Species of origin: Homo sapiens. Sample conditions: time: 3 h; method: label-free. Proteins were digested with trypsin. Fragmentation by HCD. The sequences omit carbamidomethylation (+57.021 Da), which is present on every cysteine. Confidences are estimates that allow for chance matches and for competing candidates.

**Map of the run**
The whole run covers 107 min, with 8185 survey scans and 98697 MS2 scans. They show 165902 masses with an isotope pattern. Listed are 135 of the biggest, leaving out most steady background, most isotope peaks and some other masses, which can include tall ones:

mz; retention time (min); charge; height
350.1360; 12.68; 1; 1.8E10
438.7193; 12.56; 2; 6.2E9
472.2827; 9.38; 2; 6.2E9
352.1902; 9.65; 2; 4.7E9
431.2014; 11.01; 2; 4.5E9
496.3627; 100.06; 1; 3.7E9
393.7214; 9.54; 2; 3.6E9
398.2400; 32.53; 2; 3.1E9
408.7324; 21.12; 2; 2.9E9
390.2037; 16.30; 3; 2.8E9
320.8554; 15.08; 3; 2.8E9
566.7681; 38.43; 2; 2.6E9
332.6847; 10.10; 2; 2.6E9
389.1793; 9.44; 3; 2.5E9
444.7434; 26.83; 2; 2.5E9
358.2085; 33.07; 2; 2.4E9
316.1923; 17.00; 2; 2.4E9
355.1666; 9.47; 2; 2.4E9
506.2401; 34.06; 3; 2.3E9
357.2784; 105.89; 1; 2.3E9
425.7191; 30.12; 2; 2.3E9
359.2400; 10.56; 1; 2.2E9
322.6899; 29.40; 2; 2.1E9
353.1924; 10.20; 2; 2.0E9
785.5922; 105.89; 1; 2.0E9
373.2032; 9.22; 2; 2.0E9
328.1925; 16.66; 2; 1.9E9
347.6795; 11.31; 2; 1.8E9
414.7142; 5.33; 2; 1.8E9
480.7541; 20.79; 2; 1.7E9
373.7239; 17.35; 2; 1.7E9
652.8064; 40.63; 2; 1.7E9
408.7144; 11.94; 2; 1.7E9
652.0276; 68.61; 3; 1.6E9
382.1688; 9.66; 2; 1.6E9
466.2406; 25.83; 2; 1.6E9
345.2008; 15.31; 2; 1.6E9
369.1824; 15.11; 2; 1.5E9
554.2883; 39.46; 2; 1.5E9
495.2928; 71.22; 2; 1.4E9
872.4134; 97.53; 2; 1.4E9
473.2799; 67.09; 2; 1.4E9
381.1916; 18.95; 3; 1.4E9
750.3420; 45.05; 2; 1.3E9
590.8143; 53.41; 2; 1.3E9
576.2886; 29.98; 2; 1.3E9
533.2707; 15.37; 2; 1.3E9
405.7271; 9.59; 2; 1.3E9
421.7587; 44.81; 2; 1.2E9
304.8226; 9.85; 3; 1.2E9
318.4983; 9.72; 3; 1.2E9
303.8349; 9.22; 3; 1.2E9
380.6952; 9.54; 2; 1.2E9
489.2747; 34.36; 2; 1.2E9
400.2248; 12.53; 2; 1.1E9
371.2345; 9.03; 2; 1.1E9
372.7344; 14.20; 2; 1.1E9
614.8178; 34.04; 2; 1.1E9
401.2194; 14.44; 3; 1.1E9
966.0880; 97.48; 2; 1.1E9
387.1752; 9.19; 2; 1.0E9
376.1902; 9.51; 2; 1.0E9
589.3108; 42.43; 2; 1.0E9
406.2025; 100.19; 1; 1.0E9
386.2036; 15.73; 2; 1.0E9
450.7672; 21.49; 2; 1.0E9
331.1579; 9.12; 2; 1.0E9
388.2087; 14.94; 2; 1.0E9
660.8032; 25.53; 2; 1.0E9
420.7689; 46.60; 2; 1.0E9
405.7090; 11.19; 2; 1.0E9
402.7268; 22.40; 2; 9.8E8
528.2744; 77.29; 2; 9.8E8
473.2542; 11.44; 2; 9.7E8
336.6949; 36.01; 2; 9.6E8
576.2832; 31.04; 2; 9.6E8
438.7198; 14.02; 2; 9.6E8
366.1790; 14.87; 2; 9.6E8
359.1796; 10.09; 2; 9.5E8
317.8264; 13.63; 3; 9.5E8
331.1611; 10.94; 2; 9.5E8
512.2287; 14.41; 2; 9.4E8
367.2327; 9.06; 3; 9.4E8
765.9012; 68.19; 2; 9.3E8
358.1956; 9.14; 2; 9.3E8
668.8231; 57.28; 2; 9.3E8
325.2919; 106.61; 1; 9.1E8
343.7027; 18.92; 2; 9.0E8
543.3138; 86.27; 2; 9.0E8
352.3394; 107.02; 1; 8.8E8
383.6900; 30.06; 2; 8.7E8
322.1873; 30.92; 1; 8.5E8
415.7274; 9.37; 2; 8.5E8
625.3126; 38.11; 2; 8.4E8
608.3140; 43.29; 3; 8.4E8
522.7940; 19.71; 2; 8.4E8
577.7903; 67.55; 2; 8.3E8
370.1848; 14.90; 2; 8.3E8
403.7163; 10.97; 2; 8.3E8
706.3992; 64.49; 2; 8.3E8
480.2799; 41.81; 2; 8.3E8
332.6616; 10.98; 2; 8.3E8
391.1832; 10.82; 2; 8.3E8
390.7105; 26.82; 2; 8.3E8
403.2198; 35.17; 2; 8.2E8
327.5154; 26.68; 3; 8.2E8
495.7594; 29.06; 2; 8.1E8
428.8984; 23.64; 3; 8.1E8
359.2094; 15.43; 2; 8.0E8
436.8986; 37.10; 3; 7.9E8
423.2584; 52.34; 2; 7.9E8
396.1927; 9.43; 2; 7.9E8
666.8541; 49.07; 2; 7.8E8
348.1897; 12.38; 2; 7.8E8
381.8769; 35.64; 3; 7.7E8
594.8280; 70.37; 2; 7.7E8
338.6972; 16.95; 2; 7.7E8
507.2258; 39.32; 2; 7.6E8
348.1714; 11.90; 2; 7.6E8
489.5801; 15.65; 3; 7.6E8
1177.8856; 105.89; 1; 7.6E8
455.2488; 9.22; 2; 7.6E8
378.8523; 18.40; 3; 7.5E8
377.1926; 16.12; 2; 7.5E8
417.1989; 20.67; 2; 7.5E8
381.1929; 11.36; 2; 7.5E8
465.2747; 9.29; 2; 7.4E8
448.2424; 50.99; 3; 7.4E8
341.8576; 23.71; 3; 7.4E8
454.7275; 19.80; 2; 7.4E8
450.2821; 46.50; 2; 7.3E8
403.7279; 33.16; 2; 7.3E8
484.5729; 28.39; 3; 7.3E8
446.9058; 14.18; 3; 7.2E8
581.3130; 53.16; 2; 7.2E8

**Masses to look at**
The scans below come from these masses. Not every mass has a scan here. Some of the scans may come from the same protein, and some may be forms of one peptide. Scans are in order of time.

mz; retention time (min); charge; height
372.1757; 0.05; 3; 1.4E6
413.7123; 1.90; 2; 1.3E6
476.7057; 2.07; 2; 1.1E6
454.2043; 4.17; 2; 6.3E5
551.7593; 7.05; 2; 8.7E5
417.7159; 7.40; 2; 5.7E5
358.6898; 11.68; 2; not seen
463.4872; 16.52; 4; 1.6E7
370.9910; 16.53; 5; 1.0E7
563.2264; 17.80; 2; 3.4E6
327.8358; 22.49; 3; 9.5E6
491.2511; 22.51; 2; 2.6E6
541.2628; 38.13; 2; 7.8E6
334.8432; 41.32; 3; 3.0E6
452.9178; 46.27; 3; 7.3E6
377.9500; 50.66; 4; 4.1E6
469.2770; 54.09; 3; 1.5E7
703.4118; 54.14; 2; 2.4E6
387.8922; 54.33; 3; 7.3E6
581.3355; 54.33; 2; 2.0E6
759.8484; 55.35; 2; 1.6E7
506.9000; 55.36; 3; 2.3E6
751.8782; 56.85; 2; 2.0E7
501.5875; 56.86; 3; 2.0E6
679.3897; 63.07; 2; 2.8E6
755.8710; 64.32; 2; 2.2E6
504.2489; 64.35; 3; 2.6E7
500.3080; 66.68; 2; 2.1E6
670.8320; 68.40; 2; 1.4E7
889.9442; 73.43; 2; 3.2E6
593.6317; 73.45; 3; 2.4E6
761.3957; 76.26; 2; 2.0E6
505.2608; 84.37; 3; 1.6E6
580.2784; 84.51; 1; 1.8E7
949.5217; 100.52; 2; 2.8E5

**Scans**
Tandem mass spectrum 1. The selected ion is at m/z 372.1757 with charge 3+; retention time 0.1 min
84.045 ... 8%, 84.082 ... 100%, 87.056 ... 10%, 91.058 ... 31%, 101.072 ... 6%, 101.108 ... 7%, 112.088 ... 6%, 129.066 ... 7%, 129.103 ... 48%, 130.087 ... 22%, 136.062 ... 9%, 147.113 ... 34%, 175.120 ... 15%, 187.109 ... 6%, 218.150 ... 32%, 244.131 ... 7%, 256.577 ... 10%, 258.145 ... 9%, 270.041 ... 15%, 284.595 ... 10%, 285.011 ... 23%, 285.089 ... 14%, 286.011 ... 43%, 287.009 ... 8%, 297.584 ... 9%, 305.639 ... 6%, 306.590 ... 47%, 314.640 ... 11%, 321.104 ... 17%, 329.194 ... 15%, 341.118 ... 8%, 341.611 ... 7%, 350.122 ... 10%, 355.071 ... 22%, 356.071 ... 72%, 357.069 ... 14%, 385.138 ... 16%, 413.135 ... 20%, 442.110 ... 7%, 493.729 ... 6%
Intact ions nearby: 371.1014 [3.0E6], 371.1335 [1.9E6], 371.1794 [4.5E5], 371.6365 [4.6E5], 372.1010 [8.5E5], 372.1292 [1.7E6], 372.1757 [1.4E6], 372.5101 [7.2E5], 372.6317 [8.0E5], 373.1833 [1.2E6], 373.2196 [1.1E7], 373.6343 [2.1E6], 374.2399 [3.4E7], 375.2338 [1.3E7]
Peak labels: 147.113 y1, 493.729 y9^2, 129.066 b2, 129.103 y1-18, 130.087 y1-17, 258.145 y2-18, 101.072 a2, 84.045 E-18 immonium, 84.082 K-17 immonium, 101.108 K immonium
Top hit: AGSGKN[+0.9840]DHAEK
Match confidence: 35%
Alternatives: nothing close

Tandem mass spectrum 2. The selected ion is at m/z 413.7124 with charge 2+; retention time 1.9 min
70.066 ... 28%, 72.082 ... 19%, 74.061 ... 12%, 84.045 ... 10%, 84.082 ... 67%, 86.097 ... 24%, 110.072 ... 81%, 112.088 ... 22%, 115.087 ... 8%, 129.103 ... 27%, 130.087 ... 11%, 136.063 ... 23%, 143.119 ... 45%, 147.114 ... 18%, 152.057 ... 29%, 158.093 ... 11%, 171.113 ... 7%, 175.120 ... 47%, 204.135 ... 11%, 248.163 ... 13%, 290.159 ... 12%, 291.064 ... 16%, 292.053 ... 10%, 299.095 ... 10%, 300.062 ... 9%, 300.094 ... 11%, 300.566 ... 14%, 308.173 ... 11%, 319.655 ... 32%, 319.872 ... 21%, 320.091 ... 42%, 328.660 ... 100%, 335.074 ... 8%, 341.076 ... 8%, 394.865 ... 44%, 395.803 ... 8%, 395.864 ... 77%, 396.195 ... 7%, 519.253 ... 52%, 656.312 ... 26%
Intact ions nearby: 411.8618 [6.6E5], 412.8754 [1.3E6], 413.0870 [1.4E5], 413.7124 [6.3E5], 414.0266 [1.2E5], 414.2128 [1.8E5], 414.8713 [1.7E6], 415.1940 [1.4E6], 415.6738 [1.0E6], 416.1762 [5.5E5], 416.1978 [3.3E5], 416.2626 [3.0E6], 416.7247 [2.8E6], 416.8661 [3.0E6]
Peak labels: 175.120 y1, 519.253 y4, 656.312 y5, 328.660 y5^2, 171.113 b2, 308.173 b3, 158.093 y1-17, 319.655 y5-18^2, 290.159 b3-18, 143.119 a2, 72.082 V immonium, 84.045 E-18 immonium, 110.072 H immonium, 112.088 R-17 immonium
Top hit: AVHSQER
Match confidence: 85%
Alternatives: nothing close

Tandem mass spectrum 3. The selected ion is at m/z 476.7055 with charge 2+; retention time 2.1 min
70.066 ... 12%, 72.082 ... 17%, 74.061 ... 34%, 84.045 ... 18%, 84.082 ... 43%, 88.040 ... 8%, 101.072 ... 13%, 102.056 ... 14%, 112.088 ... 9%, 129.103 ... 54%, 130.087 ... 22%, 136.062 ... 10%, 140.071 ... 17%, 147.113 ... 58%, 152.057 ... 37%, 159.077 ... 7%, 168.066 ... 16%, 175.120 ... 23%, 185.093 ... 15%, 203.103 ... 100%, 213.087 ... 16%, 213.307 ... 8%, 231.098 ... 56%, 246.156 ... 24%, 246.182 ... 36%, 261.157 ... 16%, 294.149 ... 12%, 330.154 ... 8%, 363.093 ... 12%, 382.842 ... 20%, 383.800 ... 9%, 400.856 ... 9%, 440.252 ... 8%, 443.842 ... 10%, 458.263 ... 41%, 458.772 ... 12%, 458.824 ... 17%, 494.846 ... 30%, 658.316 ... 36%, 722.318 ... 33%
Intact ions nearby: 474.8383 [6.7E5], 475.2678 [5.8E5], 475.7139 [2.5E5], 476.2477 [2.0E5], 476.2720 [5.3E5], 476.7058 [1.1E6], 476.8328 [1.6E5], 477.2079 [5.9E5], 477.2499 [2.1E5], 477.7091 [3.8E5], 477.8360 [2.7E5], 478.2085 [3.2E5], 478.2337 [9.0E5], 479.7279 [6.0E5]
Peak labels: 147.113 y1, 294.149 y2, 722.318 y6, 231.098 b2, 129.103 y1-18, 130.087 y1-17, 658.316 y6-64, 213.087 b2-18, 74.061 a1, 203.103 a2, 84.045 E-18 immonium, 84.082 K-17 immonium, 101.072 Q immonium, 102.056 E immonium
Top hit: TEGNEQM[+15.9949]K
Match confidence: 90%
Alternatives: nothing close

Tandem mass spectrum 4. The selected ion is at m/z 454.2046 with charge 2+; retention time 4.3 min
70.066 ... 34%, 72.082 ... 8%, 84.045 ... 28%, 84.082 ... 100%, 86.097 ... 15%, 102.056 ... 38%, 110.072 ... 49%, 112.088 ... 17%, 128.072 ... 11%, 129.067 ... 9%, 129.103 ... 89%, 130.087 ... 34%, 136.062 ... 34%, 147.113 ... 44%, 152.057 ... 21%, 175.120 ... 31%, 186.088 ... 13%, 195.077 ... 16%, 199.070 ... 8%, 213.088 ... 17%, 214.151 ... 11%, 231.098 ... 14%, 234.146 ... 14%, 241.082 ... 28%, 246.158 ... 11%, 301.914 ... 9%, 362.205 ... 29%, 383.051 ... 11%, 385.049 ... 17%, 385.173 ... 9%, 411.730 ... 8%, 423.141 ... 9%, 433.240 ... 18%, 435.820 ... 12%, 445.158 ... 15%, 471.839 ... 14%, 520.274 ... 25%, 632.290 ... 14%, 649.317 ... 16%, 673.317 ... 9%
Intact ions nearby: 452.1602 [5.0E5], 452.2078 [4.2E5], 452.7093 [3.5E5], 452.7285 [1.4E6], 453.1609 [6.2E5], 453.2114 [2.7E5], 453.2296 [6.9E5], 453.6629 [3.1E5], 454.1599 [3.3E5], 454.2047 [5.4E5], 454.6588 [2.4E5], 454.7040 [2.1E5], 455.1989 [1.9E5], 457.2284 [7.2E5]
Peak labels: 147.113 y1, 362.205 y4, 433.240 y5, 520.274 y6, 649.317 y7, 129.103 y1-18, 130.087 y1-17, 632.290 y7-17, 241.082 b2-18, 102.056 a1, 231.098 a2, 186.088 int AGG, 84.045 E-18 immonium, 84.082 K-17 immonium
Top hit: EEESAGGTK
Match confidence: 99%
Alternatives: nothing close

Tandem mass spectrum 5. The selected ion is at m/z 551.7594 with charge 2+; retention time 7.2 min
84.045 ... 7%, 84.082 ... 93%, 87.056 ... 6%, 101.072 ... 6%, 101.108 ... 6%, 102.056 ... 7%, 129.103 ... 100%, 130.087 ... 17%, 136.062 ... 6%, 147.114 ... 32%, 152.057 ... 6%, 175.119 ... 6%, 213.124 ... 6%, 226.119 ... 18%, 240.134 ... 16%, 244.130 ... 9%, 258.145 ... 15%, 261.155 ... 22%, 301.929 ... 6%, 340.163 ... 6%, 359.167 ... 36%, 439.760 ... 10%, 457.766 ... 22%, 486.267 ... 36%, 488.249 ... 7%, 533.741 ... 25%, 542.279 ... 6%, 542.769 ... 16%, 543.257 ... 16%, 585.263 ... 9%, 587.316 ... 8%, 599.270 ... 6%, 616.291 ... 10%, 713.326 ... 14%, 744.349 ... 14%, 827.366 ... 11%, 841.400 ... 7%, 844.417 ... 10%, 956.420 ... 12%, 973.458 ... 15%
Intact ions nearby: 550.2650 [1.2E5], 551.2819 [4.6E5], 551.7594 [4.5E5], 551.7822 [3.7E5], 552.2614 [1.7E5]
Peak labels: 147.114 y1, 744.349 y6, 359.167 b3, 585.263 b5, 713.326 b6, 827.366 b7, 956.420 b8, 129.103 y1-18, 130.087 y1-17, 258.145 y2-18, 543.257 p-17^2, 84.045 E-18 immonium, 84.082 K-17 immonium, 87.056 N immonium, 101.072 Q immonium, 101.108 K immonium, 102.056 E immonium
Top hit: RSDPEQNEK
Match confidence: 99%
Alternatives: nothing close

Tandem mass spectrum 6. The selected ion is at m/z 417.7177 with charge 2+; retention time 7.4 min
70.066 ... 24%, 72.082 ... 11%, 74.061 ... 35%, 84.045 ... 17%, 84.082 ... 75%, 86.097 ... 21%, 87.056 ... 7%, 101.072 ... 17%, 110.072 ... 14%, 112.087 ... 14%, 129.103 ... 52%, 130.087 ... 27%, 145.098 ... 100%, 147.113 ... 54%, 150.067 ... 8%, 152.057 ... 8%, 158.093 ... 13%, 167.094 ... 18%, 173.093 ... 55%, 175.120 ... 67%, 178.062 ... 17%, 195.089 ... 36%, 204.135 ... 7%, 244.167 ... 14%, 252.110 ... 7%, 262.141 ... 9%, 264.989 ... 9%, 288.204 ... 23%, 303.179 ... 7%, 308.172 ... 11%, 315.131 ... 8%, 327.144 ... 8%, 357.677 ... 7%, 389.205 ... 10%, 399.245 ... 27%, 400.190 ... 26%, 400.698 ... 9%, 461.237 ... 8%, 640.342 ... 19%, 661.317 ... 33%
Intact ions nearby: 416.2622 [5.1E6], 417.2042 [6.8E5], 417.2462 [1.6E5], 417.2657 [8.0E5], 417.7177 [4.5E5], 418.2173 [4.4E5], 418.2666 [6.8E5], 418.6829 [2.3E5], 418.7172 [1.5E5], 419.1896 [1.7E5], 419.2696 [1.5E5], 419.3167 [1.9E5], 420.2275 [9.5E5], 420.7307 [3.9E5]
Peak labels: 147.113 y1, 262.141 y2, 640.342 y6, 389.205 y7^2, 195.089 b2, 252.110 b3, 129.103 y1-18, 130.087 y1-17, 167.094 a2, 308.172 int HGL, 84.082 K-17 immonium, 86.097 L/I immonium, 110.072 H immonium
Top hit: GHGLHADK
Match confidence: 90%
Alternatives: nothing close

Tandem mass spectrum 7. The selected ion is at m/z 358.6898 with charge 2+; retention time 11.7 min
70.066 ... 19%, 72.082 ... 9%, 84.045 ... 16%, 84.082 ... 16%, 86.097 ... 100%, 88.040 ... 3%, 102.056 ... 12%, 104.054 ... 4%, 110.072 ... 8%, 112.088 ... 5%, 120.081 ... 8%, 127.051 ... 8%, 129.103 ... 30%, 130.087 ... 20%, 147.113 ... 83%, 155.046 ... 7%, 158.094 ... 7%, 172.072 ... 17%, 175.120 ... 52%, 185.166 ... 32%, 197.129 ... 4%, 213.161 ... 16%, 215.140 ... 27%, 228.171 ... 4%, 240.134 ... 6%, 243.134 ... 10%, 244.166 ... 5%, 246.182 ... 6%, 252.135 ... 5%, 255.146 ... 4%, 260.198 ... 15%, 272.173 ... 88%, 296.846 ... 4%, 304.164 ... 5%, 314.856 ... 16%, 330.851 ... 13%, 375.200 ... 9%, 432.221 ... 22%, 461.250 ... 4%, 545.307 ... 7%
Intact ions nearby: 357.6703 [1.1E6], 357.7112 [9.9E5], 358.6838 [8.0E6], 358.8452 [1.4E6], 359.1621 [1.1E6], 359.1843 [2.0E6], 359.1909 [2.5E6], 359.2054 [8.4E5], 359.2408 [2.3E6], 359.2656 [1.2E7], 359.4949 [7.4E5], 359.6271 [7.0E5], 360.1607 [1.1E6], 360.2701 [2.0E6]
Peak labels: 175.120 y1, 304.164 y2, 375.200 y3, 432.221 y4, 545.307 y5, 172.072 b2, 158.094 y1-17, 155.046 b2-17, 84.045 E-18 immonium, 86.097 L/I immonium, 102.056 E immonium, 112.088 R-17 immonium
Top hit: GNLGAER
Match confidence: 99%
Alternatives: nothing close

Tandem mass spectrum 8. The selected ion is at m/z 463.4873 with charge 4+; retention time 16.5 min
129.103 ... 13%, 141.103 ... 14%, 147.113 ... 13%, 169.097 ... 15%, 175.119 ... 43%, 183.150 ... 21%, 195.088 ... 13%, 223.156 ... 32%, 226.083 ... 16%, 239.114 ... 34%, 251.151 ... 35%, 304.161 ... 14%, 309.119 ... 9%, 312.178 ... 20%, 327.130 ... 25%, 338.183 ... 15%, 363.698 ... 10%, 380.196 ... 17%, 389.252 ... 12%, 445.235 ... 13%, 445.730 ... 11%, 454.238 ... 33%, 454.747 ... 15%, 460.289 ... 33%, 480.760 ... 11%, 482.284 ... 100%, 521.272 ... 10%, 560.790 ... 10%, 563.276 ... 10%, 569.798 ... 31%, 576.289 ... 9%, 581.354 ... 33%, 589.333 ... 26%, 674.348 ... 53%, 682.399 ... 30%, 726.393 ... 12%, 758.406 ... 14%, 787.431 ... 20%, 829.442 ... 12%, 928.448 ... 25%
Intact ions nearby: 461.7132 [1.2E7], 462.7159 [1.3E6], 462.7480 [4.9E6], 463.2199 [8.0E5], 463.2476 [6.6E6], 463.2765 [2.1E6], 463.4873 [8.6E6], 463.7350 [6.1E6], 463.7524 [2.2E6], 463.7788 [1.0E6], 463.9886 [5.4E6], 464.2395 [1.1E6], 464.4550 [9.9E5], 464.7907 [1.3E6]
Peak labels: 175.119 y1, 389.252 y3, 460.289 y4, 589.333 y5, 726.393 y6, 363.698 y6^2, 928.448 y8, 521.272 y9^2, 569.798 y10^2, 380.196 y10^3, 239.114 b2, 338.183 b3, 576.289 b5, 563.276 b10^2, 560.790 y10-18^2
Top hit: THVTHHPISDHEATLR
Match confidence: 50%
Alternatives: THVTHHPLSDHEATLR (confidence 50%)

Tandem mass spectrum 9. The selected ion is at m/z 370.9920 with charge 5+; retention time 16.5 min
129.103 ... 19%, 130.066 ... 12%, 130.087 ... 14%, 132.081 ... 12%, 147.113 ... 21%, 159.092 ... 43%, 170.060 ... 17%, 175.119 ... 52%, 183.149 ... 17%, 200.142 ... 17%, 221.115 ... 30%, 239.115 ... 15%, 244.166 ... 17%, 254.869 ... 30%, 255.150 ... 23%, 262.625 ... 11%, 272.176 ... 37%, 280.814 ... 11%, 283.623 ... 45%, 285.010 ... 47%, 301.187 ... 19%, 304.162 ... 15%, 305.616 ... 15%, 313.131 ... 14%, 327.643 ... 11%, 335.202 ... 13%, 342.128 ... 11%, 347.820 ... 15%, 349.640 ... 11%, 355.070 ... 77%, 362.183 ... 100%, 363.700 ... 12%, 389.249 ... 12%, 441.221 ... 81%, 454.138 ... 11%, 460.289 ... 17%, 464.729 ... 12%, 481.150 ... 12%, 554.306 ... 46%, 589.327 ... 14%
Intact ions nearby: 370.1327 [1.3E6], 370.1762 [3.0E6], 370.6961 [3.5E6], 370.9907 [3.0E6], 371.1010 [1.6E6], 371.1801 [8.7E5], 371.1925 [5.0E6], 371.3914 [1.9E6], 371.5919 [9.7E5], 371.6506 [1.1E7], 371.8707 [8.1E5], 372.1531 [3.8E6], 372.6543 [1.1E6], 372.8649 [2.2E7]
Peak labels: 175.119 y1, 389.249 y3, 460.289 y4, 589.327 y5, 363.700 y6^2, 464.729 y8^2, 239.115 b2
Top hit: THVTHHPISDHEATLR
Match confidence: 45%
Alternatives: THVTHHPLSDHEATLR (confidence 45%)

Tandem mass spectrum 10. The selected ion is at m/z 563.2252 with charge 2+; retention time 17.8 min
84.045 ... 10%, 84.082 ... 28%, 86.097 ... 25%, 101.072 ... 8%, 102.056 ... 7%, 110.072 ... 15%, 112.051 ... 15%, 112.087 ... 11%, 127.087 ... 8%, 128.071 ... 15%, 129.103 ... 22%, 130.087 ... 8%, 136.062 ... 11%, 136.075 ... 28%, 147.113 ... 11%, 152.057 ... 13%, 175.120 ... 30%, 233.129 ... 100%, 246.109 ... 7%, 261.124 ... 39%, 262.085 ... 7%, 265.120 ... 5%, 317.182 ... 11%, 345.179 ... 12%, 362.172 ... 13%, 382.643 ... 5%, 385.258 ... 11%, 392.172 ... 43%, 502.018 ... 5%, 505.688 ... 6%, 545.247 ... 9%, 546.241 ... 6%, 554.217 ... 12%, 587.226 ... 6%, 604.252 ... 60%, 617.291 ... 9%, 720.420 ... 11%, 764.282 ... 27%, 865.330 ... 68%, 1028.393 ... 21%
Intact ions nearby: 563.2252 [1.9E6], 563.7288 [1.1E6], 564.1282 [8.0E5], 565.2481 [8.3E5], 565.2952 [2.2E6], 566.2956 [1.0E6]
Peak labels: 175.120 y1, 392.172 y3, 604.252 y5, 764.282 y6, 382.643 y6^2, 865.330 y7, 1028.393 y8, 261.124 b2, 362.172 b3, 587.226 y5-17, 233.129 a2, 554.217 p-18^2, 262.085 int TC, 265.120 int YT, 112.087 R-17 immonium, 136.075 Y immonium
Top hit: PYTCPDCGR
Match confidence: 99%
Alternatives: nothing close

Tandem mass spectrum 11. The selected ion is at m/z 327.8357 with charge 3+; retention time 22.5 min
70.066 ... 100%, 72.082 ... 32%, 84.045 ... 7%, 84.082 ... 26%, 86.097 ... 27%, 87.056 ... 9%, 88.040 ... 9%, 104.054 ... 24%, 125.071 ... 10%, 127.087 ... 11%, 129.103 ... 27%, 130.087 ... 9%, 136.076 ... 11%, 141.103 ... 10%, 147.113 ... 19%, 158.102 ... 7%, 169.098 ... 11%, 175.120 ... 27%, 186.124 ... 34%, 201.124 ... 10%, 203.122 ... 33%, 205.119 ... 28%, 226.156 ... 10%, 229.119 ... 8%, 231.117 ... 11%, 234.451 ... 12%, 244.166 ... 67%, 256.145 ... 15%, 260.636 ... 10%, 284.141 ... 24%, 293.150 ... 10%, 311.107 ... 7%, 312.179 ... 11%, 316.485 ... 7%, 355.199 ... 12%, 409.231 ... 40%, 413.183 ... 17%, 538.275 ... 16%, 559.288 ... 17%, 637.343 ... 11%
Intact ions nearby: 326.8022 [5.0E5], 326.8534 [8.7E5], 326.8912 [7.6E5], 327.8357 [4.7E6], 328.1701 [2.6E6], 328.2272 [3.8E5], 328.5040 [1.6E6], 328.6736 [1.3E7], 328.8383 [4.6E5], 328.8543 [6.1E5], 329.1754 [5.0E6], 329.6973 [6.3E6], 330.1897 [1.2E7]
Peak labels: 175.120 y1, 312.179 y2, 409.231 y3, 205.119 y3^2, 538.275 y4, 637.343 y5, 260.636 y4-18^2, 87.056 a1, 186.124 a2, 201.124 int VE-28, 203.122 int VM-28, 229.119 int VE, 231.117 int VM, 70.066 P immonium, 72.082 V immonium, 84.045 E-18 immonium, 104.054 M immonium
Top hit: NVMVEPHR
Match confidence: 99%
Alternatives: nothing close

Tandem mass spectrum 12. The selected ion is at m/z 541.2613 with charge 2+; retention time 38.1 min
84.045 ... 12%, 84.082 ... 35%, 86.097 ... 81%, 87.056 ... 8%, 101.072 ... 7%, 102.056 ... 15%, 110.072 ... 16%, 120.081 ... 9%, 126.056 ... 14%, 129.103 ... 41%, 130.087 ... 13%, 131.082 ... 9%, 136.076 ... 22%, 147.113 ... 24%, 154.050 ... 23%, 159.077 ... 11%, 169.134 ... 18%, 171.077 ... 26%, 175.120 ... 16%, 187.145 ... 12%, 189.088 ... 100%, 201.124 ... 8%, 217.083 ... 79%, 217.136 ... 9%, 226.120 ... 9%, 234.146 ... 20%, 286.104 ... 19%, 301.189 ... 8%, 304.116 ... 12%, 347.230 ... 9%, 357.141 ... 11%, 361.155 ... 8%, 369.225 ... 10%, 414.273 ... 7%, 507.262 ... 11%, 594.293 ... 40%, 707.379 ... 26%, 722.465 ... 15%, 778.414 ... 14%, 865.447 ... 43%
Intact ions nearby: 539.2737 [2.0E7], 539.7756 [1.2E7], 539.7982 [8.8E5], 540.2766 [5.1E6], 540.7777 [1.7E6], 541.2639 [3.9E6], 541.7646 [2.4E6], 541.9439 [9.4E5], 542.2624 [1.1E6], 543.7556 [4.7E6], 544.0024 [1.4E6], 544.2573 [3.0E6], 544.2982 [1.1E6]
Peak labels: 147.113 y1, 234.146 y2, 347.230 y3, 507.262 y4, 594.293 y5, 707.379 y6, 778.414 y7, 865.447 y8, 217.083 b2, 304.116 b3, 129.103 y1-18, 130.087 y1-17, 286.104 b3-18, 357.141 b4-18, 189.088 a2, 131.082 int SA-28, 159.077 int SA, 201.124 int LS, 361.155 int LSC, 84.045 E-18 immonium, 84.082 K-17 immonium, 86.097 L/I immonium, 102.056 E immonium
Top hit: SESALSCLSK
Match confidence: 99%
Alternatives: nothing close

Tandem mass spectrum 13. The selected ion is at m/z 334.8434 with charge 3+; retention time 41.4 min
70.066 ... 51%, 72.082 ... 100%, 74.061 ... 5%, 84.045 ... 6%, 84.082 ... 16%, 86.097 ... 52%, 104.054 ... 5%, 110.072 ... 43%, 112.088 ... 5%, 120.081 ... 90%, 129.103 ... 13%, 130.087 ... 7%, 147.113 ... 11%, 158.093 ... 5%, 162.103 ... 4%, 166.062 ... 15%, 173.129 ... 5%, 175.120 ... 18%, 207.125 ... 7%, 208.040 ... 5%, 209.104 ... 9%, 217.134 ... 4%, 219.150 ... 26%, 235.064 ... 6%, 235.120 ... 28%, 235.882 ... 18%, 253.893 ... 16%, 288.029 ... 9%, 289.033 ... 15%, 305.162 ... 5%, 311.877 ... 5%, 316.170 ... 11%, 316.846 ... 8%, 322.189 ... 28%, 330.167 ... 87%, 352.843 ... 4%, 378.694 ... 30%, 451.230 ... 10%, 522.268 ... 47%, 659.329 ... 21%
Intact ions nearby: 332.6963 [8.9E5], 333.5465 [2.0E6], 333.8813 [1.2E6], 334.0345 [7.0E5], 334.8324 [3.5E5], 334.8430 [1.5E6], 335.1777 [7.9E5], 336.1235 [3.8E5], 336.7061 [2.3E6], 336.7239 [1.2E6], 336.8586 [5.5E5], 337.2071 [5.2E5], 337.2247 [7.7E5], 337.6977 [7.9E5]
Peak labels: 175.120 y1, 322.189 y2, 451.230 y3, 522.268 y4, 659.329 y5, 330.167 y5^2, 378.694 y6^2, 158.093 y1-17, 305.162 y2-17, 219.150 a2, 207.125 int PH-28, 209.104 int HA, 235.120 int PH, 70.066 P immonium, 72.082 V immonium, 84.045 E-18 immonium, 110.072 H immonium, 112.088 R-17 immonium, 120.081 F immonium
Top hit: VFPHAEFR
Match confidence: 99%
Alternatives: nothing close

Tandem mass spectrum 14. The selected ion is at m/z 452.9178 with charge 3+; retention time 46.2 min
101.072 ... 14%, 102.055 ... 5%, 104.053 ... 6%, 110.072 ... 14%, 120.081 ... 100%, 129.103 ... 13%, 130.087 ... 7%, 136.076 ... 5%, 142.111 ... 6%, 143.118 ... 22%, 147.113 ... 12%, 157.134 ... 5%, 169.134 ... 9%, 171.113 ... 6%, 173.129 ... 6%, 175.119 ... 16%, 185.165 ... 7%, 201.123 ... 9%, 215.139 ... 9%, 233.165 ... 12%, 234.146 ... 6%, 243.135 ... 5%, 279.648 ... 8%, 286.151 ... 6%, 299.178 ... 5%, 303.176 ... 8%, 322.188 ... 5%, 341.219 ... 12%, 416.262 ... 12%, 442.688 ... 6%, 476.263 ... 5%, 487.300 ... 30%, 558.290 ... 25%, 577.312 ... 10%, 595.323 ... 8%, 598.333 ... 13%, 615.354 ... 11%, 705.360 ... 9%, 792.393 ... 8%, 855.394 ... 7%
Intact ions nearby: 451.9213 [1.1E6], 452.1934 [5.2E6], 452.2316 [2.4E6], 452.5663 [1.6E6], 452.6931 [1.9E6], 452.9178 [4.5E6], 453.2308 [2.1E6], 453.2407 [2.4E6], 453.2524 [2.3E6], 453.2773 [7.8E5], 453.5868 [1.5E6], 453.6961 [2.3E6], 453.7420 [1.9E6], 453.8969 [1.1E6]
Peak labels: 175.119 y1, 303.176 y2, 416.262 y3, 487.300 y4, 615.354 y5, 322.188 b3, 595.323 b6, 286.151 y2-17, 598.333 y5-17, 476.263 b5-18, 577.312 b6-18, 157.134 a2, 101.072 Q immonium, 110.072 H immonium, 120.081 F immonium
Top hit: ALHTATFQALQR
Match confidence: 99%
Alternatives: nothing close

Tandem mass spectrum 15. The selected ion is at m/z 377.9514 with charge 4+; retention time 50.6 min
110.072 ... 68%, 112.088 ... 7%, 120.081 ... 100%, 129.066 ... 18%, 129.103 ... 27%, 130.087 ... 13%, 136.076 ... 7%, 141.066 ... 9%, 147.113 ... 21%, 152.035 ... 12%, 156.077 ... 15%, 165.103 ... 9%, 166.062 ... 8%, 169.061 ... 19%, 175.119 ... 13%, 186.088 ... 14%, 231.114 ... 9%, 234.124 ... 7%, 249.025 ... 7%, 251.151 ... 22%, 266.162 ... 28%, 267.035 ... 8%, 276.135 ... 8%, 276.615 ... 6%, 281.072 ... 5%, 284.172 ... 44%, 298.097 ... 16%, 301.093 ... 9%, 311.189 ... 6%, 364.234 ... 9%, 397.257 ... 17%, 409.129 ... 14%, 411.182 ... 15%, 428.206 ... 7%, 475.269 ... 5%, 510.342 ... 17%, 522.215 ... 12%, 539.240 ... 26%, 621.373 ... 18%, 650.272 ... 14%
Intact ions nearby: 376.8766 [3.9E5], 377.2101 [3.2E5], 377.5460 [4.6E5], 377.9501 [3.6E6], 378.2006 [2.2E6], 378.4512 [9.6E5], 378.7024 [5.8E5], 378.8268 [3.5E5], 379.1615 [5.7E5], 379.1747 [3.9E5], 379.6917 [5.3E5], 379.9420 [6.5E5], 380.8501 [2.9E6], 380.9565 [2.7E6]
Peak labels: 147.113 y1, 284.172 y2, 397.257 y3, 510.342 y4, 186.088 b2, 129.103 y1-18, 130.087 y1-17, 266.162 y2-18, 621.373 y5-17, 311.189 y5-17^2, 169.061 b2-17, 251.151 int HL, 276.135 int QF, 298.097 int CH, 364.234 int LIH, 411.182 int CHL, 539.240 int QCHL, 110.072 H immonium, 120.081 F immonium
Top hit: GQCHLQFQLIHK
Match confidence: 90%
Alternatives: nothing close

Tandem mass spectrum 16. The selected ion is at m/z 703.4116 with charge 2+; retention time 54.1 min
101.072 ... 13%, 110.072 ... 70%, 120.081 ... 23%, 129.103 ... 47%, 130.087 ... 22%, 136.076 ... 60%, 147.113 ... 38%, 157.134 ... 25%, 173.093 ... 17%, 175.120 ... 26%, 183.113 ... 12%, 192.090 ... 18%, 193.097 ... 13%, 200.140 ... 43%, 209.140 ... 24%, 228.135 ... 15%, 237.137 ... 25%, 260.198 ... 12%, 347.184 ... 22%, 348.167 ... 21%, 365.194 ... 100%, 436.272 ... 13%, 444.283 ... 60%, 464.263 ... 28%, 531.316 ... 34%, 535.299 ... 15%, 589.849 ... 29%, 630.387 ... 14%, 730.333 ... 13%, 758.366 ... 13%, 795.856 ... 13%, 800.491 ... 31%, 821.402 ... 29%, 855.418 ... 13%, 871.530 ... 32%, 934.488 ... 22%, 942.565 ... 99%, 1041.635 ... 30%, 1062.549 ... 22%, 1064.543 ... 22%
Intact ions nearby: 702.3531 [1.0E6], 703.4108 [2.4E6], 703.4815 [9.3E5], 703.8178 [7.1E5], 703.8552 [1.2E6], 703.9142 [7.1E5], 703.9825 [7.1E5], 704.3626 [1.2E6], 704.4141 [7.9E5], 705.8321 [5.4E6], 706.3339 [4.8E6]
Peak labels: 147.113 y1, 260.198 y2, 444.283 y4, 531.316 y5, 630.387 y6, 800.491 y8, 871.530 y9, 436.272 y9^2, 942.565 y10, 1041.635 y11, 589.849 y12^2, 228.135 b2, 365.194 b3, 464.263 b4, 535.299 b5, 129.103 y1-18, 130.087 y1-17, 347.184 b3-18, 348.167 b3-17, 200.140 a2, 209.140 int HV-28, 237.137 int HV, 110.072 H immonium
Top hit: LNHVAAGLVSPSLK
Match confidence: 99%
Alternatives: nothing close

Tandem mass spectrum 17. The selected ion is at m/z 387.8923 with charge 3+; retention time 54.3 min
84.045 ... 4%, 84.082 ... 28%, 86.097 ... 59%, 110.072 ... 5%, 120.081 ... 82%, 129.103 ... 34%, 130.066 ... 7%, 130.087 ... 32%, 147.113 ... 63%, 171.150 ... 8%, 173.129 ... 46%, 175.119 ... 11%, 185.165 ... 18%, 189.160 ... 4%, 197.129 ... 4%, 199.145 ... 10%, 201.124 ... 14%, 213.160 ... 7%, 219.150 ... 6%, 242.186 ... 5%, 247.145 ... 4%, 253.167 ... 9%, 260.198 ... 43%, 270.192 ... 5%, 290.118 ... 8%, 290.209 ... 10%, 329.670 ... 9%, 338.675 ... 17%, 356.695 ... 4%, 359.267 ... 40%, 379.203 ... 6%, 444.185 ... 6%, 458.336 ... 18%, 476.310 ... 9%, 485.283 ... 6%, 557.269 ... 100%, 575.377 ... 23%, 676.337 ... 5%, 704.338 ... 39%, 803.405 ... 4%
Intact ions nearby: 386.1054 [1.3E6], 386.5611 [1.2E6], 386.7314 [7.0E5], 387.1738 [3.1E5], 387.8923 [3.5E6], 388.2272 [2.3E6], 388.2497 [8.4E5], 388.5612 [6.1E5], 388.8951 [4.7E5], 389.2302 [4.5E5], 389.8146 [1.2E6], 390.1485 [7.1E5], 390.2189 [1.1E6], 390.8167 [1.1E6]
Peak labels: 147.113 y1, 260.198 y2, 359.267 y3, 458.336 y4, 270.192 b2, 557.269 b5, 704.338 b6, 803.405 b7, 129.103 y1-18, 130.087 y1-17, 242.186 y2-18, 253.167 b2-17, 171.150 int VV-28, 185.165 int VL-28, 199.145 int VV, 213.160 int VL, 219.150 int FV-28, 247.145 int FV, 444.185 int RDGD, 84.082 K-17 immonium, 86.097 L/I immonium, 120.081 F immonium
Top hit: IRDGDFVVLK
Match confidence: 99%
Alternatives: nothing close

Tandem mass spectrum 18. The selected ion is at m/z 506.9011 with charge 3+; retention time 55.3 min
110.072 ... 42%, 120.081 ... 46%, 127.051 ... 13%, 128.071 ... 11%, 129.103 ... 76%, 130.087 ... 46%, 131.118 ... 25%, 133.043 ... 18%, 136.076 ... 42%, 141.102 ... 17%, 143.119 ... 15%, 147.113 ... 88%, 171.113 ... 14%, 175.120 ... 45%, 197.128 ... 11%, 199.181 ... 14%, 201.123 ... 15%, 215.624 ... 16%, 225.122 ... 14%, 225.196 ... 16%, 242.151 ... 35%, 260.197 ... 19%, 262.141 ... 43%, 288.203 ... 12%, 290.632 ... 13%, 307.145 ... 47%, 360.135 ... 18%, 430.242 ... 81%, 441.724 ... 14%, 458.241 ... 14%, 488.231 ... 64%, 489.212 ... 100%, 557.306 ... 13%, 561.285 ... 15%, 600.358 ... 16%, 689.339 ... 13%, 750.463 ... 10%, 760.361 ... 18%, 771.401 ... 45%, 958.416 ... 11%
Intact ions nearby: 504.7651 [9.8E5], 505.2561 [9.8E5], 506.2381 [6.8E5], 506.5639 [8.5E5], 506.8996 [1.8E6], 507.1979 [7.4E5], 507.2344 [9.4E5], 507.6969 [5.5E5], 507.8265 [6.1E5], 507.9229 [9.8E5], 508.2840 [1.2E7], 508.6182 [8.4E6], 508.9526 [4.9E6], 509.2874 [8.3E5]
Peak labels: 175.120 y1, 430.242 y4, 215.624 y4^2, 561.285 y5, 689.339 y7, 958.416 b9, 136.076 Y immonium
Top hit: YDPPLEDGAMPSAR
Match confidence: 90%
Alternatives: nothing close

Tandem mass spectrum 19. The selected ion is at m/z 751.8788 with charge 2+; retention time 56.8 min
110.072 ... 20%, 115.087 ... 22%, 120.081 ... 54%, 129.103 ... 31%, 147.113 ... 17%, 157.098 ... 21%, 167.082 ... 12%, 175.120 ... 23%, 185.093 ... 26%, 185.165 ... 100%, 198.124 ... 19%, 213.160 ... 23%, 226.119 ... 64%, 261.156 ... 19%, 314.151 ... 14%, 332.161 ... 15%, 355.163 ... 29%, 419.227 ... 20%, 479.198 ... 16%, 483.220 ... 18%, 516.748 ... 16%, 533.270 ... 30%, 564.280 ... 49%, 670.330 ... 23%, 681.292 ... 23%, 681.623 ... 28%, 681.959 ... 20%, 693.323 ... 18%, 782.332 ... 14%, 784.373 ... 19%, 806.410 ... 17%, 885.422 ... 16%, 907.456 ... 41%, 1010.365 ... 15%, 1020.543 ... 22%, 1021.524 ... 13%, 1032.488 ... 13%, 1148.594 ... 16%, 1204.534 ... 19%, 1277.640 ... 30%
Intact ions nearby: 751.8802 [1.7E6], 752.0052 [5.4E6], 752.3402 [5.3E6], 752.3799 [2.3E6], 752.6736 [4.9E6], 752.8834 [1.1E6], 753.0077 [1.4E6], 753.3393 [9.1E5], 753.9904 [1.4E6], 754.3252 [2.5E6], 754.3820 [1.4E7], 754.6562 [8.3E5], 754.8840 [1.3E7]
Peak labels: 175.120 y1, 564.280 y4, 693.323 y5, 806.410 y6, 907.456 y7, 1020.543 y8, 1148.594 y9, 1277.640 y10, 226.119 b2, 355.163 b3, 483.220 b4, 198.124 a2
Top hit: PQEQLTLEPYER
Match confidence: 99%
Alternatives: nothing close

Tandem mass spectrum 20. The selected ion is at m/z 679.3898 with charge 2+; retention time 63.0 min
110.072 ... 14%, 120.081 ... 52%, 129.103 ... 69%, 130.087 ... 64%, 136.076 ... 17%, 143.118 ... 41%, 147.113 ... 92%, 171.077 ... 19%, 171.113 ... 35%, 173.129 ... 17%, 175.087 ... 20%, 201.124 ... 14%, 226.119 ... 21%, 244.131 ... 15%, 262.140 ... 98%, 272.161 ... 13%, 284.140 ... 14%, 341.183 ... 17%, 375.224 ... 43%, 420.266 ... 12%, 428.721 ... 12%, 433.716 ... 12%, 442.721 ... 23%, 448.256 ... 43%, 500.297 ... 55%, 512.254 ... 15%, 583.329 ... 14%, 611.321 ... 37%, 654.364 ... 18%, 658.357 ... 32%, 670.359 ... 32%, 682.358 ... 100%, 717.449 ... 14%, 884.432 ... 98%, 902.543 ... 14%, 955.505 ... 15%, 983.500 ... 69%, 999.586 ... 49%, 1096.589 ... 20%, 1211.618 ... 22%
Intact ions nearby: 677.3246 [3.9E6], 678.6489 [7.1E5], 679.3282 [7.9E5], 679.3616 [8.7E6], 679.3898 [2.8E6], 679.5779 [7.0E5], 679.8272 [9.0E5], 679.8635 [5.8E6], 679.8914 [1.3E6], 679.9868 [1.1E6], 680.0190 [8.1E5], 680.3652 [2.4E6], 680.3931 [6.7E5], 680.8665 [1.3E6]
Peak labels: 147.113 y1, 717.449 y7, 999.586 y10, 500.297 y10^2, 171.113 b2, 272.161 b3, 129.103 y1-18, 130.087 y1-17, 341.183 b4-18, 143.118 a2
Top hit: AVTSPGQALSTVVK
Match confidence: 90%
Alternatives: nothing close

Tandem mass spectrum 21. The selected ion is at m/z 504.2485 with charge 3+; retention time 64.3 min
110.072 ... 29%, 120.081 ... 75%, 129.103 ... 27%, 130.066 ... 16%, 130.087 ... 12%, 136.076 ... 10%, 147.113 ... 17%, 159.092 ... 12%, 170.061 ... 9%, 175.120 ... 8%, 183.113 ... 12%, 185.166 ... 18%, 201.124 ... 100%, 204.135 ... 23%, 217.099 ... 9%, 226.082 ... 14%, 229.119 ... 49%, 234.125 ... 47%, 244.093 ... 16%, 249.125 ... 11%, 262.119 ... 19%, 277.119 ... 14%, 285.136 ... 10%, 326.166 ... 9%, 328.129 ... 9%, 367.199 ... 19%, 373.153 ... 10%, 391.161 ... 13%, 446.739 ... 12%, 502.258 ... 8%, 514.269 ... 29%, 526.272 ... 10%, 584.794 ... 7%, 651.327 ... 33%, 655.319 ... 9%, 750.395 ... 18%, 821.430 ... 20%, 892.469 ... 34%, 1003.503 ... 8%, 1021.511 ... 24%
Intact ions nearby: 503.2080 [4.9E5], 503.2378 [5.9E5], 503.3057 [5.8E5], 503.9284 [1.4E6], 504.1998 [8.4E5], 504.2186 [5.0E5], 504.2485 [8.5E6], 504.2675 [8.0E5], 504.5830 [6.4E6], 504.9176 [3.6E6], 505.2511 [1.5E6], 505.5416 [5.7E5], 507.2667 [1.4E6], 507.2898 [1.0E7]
Peak labels: 147.113 y1, 204.135 y2, 367.199 y3, 514.269 y4, 651.327 y5, 326.166 y5^2, 750.395 y6, 821.430 y7, 892.469 y8, 446.739 y8^2, 1021.511 y9, 584.794 y10^2, 229.119 b2, 129.103 y1-18, 130.087 y1-17, 249.125 y4-17^2, 1003.503 y9-18, 502.258 y9-18^2, 201.124 a2, 226.082 int EN-18, 234.125 int NF-28, 244.093 int EN, 262.119 int NF, 277.119 int FE, 285.136 int HF, 373.153 int ENF-18, 391.161 int ENF, 110.072 H immonium, 120.081 F immonium, 136.076 Y immonium
Top hit: VENFEAAVHFYGK
Match confidence: 99%
Alternatives: nothing close

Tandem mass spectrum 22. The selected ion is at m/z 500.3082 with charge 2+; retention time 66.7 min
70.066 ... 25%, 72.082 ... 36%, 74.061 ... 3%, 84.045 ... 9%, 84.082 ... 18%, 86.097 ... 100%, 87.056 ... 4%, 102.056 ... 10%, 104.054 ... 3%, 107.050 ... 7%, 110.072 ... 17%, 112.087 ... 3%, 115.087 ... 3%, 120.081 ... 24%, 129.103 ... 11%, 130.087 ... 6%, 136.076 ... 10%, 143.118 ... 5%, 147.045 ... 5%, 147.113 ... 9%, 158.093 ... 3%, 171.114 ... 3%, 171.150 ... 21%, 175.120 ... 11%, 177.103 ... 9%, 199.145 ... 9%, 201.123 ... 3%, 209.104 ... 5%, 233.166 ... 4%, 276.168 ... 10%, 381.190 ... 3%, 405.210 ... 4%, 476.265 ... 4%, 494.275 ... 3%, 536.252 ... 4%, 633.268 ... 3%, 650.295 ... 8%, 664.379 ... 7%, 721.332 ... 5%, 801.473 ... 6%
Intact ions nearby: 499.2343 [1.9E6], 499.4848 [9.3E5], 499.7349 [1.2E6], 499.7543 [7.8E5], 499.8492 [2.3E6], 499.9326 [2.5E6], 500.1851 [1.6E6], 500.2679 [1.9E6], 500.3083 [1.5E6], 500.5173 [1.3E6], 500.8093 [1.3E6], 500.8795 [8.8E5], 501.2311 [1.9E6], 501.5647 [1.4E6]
Peak labels: 147.113 y1, 801.473 y7, 199.145 b2, 129.103 y1-18, 130.087 y1-17, 201.123 y2-17, 171.150 a2, 72.082 V immonium, 84.045 E-18 immonium, 84.082 K-17 immonium, 86.097 L/I immonium, 102.056 E immonium
Top hit: VVVEELLAK
Match confidence: 90%
Alternatives: nothing close
Another precursor seems to contribute: AHATLLGLANMETR (3+, m/z 499.93): 175.120 y1, 209.104 b2, 276.168 y2, 381.190 b4, 405.210 y3, 494.275 b5, 536.252 y4, 650.295 y5, 664.379 b7, 721.332 y6

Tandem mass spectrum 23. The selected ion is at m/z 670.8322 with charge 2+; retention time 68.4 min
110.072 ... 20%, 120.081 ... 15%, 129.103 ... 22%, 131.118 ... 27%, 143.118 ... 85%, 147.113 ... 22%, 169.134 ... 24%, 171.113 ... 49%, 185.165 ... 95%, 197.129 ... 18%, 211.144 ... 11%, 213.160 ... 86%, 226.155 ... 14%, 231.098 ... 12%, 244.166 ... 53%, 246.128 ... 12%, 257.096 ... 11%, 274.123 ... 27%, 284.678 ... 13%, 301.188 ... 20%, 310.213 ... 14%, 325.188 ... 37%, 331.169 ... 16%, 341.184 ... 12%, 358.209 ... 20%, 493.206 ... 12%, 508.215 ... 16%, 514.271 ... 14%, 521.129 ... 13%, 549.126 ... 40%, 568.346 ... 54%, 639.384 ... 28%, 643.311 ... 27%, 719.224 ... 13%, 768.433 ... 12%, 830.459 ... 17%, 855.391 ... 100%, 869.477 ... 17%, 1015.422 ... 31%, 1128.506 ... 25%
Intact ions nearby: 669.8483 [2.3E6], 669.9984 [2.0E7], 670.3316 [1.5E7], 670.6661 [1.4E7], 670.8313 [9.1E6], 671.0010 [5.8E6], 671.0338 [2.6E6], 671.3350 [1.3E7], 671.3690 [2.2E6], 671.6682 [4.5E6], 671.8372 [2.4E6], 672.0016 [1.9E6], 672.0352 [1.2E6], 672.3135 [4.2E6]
Peak labels: 147.113 y1, 514.271 y4, 643.311 y5, 855.391 y7, 1015.422 y8, 508.215 y8^2, 1128.506 y9, 213.160 b2, 129.103 y1-18, 185.165 a2, 120.081 F immonium
Top hit: LVICPDEGFYK
Match confidence: 99%
Alternatives: nothing close

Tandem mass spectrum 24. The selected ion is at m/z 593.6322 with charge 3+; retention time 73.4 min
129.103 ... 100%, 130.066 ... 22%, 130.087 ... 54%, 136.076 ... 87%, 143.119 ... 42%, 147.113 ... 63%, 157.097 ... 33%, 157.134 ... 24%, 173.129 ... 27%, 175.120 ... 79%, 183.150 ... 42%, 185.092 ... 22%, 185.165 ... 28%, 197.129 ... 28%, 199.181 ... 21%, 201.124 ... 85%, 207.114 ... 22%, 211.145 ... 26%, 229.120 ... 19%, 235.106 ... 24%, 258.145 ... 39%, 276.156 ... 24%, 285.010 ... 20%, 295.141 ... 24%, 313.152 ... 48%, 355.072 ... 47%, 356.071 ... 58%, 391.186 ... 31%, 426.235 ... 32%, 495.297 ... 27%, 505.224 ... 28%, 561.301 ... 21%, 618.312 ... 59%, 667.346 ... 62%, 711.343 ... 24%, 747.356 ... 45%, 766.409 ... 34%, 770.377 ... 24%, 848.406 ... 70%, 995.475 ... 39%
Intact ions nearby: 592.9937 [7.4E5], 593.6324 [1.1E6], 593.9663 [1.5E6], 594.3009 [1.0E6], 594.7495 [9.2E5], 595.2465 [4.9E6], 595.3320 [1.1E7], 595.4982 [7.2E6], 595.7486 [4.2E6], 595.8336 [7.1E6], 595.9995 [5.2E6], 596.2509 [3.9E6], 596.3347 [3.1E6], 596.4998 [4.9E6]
Peak labels: 147.113 y1, 276.156 y2, 391.186 y3, 505.224 y4, 618.312 y5, 747.356 y6, 848.406 y7, 995.475 y8, 185.092 b2, 313.152 b3, 426.235 b4, 129.103 y1-18, 130.087 y1-17, 258.145 y2-18, 130.066 y2-17^2, 295.141 b3-18, 667.346 b7-18, 766.409 b8-18, 157.097 a2, 173.129 int TV-28, 201.124 int TV
Top hit: PSQITGTVFTELNDEK
Match confidence: 99%
Alternatives: nothing close

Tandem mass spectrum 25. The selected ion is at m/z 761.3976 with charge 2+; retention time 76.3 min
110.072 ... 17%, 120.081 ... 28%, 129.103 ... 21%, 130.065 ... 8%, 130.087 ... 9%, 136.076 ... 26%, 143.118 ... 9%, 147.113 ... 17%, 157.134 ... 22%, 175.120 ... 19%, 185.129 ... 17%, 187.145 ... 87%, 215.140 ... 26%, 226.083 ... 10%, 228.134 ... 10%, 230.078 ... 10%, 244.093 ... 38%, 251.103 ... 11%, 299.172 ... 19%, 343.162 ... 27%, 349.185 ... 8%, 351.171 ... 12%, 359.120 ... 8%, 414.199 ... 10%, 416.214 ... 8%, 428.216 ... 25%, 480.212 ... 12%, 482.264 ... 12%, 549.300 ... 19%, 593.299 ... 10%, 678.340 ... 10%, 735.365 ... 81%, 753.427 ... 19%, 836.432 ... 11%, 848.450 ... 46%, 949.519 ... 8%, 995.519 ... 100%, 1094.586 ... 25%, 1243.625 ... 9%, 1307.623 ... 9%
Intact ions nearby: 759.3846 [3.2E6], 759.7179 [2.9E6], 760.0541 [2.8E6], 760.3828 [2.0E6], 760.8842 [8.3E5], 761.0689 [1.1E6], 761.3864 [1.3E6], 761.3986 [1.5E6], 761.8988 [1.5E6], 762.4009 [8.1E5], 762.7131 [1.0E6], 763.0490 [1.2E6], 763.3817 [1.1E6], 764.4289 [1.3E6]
Peak labels: 175.120 y1, 349.185 y3, 549.300 y5, 678.340 y6, 735.365 y7, 848.450 y8, 995.519 y9, 1094.586 y10, 185.129 b2, 299.172 b3, 428.216 b4, 416.214 y8-17^2, 1243.625 b12-17, 157.134 a2, 226.083 int NE-18, 228.134 int LN, 244.093 int NE, 343.162 int NEV, 120.081 F immonium
Top hit: ALNEVFIGESLSSR
Match confidence: 99%
Alternatives: nothing close

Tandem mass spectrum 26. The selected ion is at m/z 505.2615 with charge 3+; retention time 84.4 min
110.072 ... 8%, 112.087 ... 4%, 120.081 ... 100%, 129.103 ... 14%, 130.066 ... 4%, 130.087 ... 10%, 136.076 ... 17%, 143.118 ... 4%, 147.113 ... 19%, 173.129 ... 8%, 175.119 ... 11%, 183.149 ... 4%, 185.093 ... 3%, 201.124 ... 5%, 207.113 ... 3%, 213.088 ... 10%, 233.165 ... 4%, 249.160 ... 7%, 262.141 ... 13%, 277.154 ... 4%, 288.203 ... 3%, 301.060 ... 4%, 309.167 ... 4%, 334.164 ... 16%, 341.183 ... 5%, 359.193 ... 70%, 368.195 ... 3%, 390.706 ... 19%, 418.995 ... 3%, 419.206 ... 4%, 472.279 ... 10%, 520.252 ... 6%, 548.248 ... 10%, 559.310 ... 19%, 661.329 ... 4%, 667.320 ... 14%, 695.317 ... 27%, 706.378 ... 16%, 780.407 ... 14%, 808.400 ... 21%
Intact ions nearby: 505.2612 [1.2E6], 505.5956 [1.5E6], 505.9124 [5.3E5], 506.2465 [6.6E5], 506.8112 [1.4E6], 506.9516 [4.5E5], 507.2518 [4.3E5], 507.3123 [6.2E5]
Peak labels: 147.113 y1, 262.141 y2, 359.193 y3, 472.279 y4, 559.310 y5, 706.378 y6, 419.206 b3, 548.248 b4, 695.317 b5, 808.400 b6, 129.103 y1-18, 130.087 y1-17, 341.183 y3-18, 520.252 a4, 667.320 a5, 780.407 a6, 173.129 int SL-28, 185.093 int PD-28, 201.124 int SL, 213.088 int PD, 112.087 R-17 immonium, 120.081 F immonium
Top hit: FDREFLFSLPDK
Match confidence: 99%
Alternatives: nothing close

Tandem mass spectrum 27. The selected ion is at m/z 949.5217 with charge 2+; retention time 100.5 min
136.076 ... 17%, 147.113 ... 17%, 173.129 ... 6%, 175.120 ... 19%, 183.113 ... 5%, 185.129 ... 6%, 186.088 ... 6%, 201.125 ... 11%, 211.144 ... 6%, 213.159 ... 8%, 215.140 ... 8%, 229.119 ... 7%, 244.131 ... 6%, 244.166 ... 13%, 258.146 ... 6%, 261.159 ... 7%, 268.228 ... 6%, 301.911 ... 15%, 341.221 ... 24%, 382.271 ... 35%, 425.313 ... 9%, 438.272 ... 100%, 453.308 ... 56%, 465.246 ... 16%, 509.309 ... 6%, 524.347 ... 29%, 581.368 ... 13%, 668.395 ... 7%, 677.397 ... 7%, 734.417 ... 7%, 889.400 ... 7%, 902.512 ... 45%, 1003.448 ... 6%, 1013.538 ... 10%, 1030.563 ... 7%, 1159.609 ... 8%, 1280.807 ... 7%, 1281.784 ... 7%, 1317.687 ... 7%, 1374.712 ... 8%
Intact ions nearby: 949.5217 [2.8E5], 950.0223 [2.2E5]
Peak labels: 147.113 y1, 244.166 y2, 341.221 y3, 438.272 y4, 509.309 y5, 677.397 y7, 734.417 y8, 902.512 y10, 1030.563 y11, 1159.609 y12, 1317.687 y14, 1374.712 y15, 268.228 b1, 382.271 b2, 453.308 b3, 524.347 b4, 581.368 b5, 668.395 b6, 1013.538 y11-17, 425.313 a3, 186.088 int NA, 465.246 int PAGPAA
Top hit: [+210.1984]-GNAAGSAEQPAGPAAPPPK
Match confidence: 90%
Alternatives: nothing close

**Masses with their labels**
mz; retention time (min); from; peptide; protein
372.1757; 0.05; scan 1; AGSGKN[+0.9840]DHAEK (only a guess); RANBP1, if the peptide is right
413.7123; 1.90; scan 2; AVHSQER; GFI1
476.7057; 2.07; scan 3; TEGNEQM[+15.9949]K; SGTA
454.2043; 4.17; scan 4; EEESAGGTK; UBE2M
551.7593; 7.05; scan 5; RSDPEQNEK; ATAD2
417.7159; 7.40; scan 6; GHGLHADK; GFI1
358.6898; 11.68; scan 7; GNLGAER; FMNL1
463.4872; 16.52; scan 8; THVTHHPISDHEATLR (I or L uncertain); HLA-B (or a close relative)
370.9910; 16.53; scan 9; THVTHHPISDHEATLR (I or L uncertain); HLA-B (or a close relative)
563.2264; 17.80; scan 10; PYTCPDCGR; ZNF787
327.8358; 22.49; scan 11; NVMVEPHR; FBL
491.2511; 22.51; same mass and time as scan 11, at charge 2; NVMVEPHR; FBL
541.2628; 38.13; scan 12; SESALSCLSK; DDX24
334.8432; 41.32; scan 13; VFPHAEFR; ATAD2
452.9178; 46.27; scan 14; ALHTATFQALQR; UNC13D
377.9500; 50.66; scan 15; GQCHLQFQLIHK; UNC13D
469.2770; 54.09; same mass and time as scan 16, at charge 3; LNHVAAGLVSPSLK; SRSF11
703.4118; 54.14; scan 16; LNHVAAGLVSPSLK; SRSF11
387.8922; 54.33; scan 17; IRDGDFVVLK; TRMT6
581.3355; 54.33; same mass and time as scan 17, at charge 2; IRDGDFVVLK; TRMT6
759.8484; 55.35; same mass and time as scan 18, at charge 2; YDPPLEDGAMPSAR; CAPZB
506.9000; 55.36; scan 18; YDPPLEDGAMPSAR; CAPZB
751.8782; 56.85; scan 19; PQEQLTLEPYER; FBL (or a close relative)
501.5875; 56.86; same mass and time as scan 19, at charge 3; PQEQLTLEPYER; FBL (or a close relative)
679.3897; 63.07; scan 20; AVTSPGQALSTVVK; ATAD2
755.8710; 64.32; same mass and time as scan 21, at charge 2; VENFEAAVHFYGK; SGTA
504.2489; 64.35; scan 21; VENFEAAVHFYGK; SGTA
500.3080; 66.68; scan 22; VVVEELLAK; ANKRD44
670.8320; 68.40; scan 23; LVICPDEGFYK; UBE2M
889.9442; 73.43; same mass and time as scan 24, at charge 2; PSQITGTVFTELNDEK; FMNL1
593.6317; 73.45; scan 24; PSQITGTVFTELNDEK; FMNL1
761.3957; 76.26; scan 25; ALNEVFIGESLSSR; NADK2
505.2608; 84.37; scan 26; FDREFLFSLPDK; ATAD2
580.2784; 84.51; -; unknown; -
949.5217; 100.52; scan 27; [+210.1984]-GNAAGSAEQPAGPAAPPPK; FMNL1

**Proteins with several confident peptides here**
- Scans 2 and 6: 2 peptides of Zinc finger protein Gfi-1 (GFI1, Q99684). These scans cover residues 226-233 and 304-310 of its 422 residues.
- Scans 3 and 21: 2 peptides of Small glutamine-rich tetratricopeptide repeat-containing protein alpha (SGTA, O43765). These scans cover residues 96-116 of its 313 residues.
- Scans 4 and 23: 2 peptides of NEDD8-conjugating enzyme Ubc12 (UBE2M, P61081). These scans cover residues 13-21 and 62-72 of its 183 residues.
- Scans 5, 13, 20 and 26: 4 peptides of ATPase family AAA domain-containing protein 2 (ATAD2, Q6PL18). These scans cover residues 590-601, 693-706, 723-730 and 1138-1146 of its 1390 residues.
- Scans 7, 24 and 27: 3 peptides of Formin-like protein 1 (FMNL1, O95466). These scans cover residues 2-20, 652-667 and 725-731 of its 1100 residues.
- Scans 11 and 19: 2 peptides of rRNA 2'-O-methyltransferase fibrillarin (FBL, P22087). These scans cover residues 85-92 and 293-304 of its 321 residues. 1 of the peptides could also come from a close relative.
- Scans 14 and 15: 2 peptides of Protein unc-13 homolog D (UNC13D, Q70J99). These scans cover residues 274-285 and 868-879 of its 1090 residues.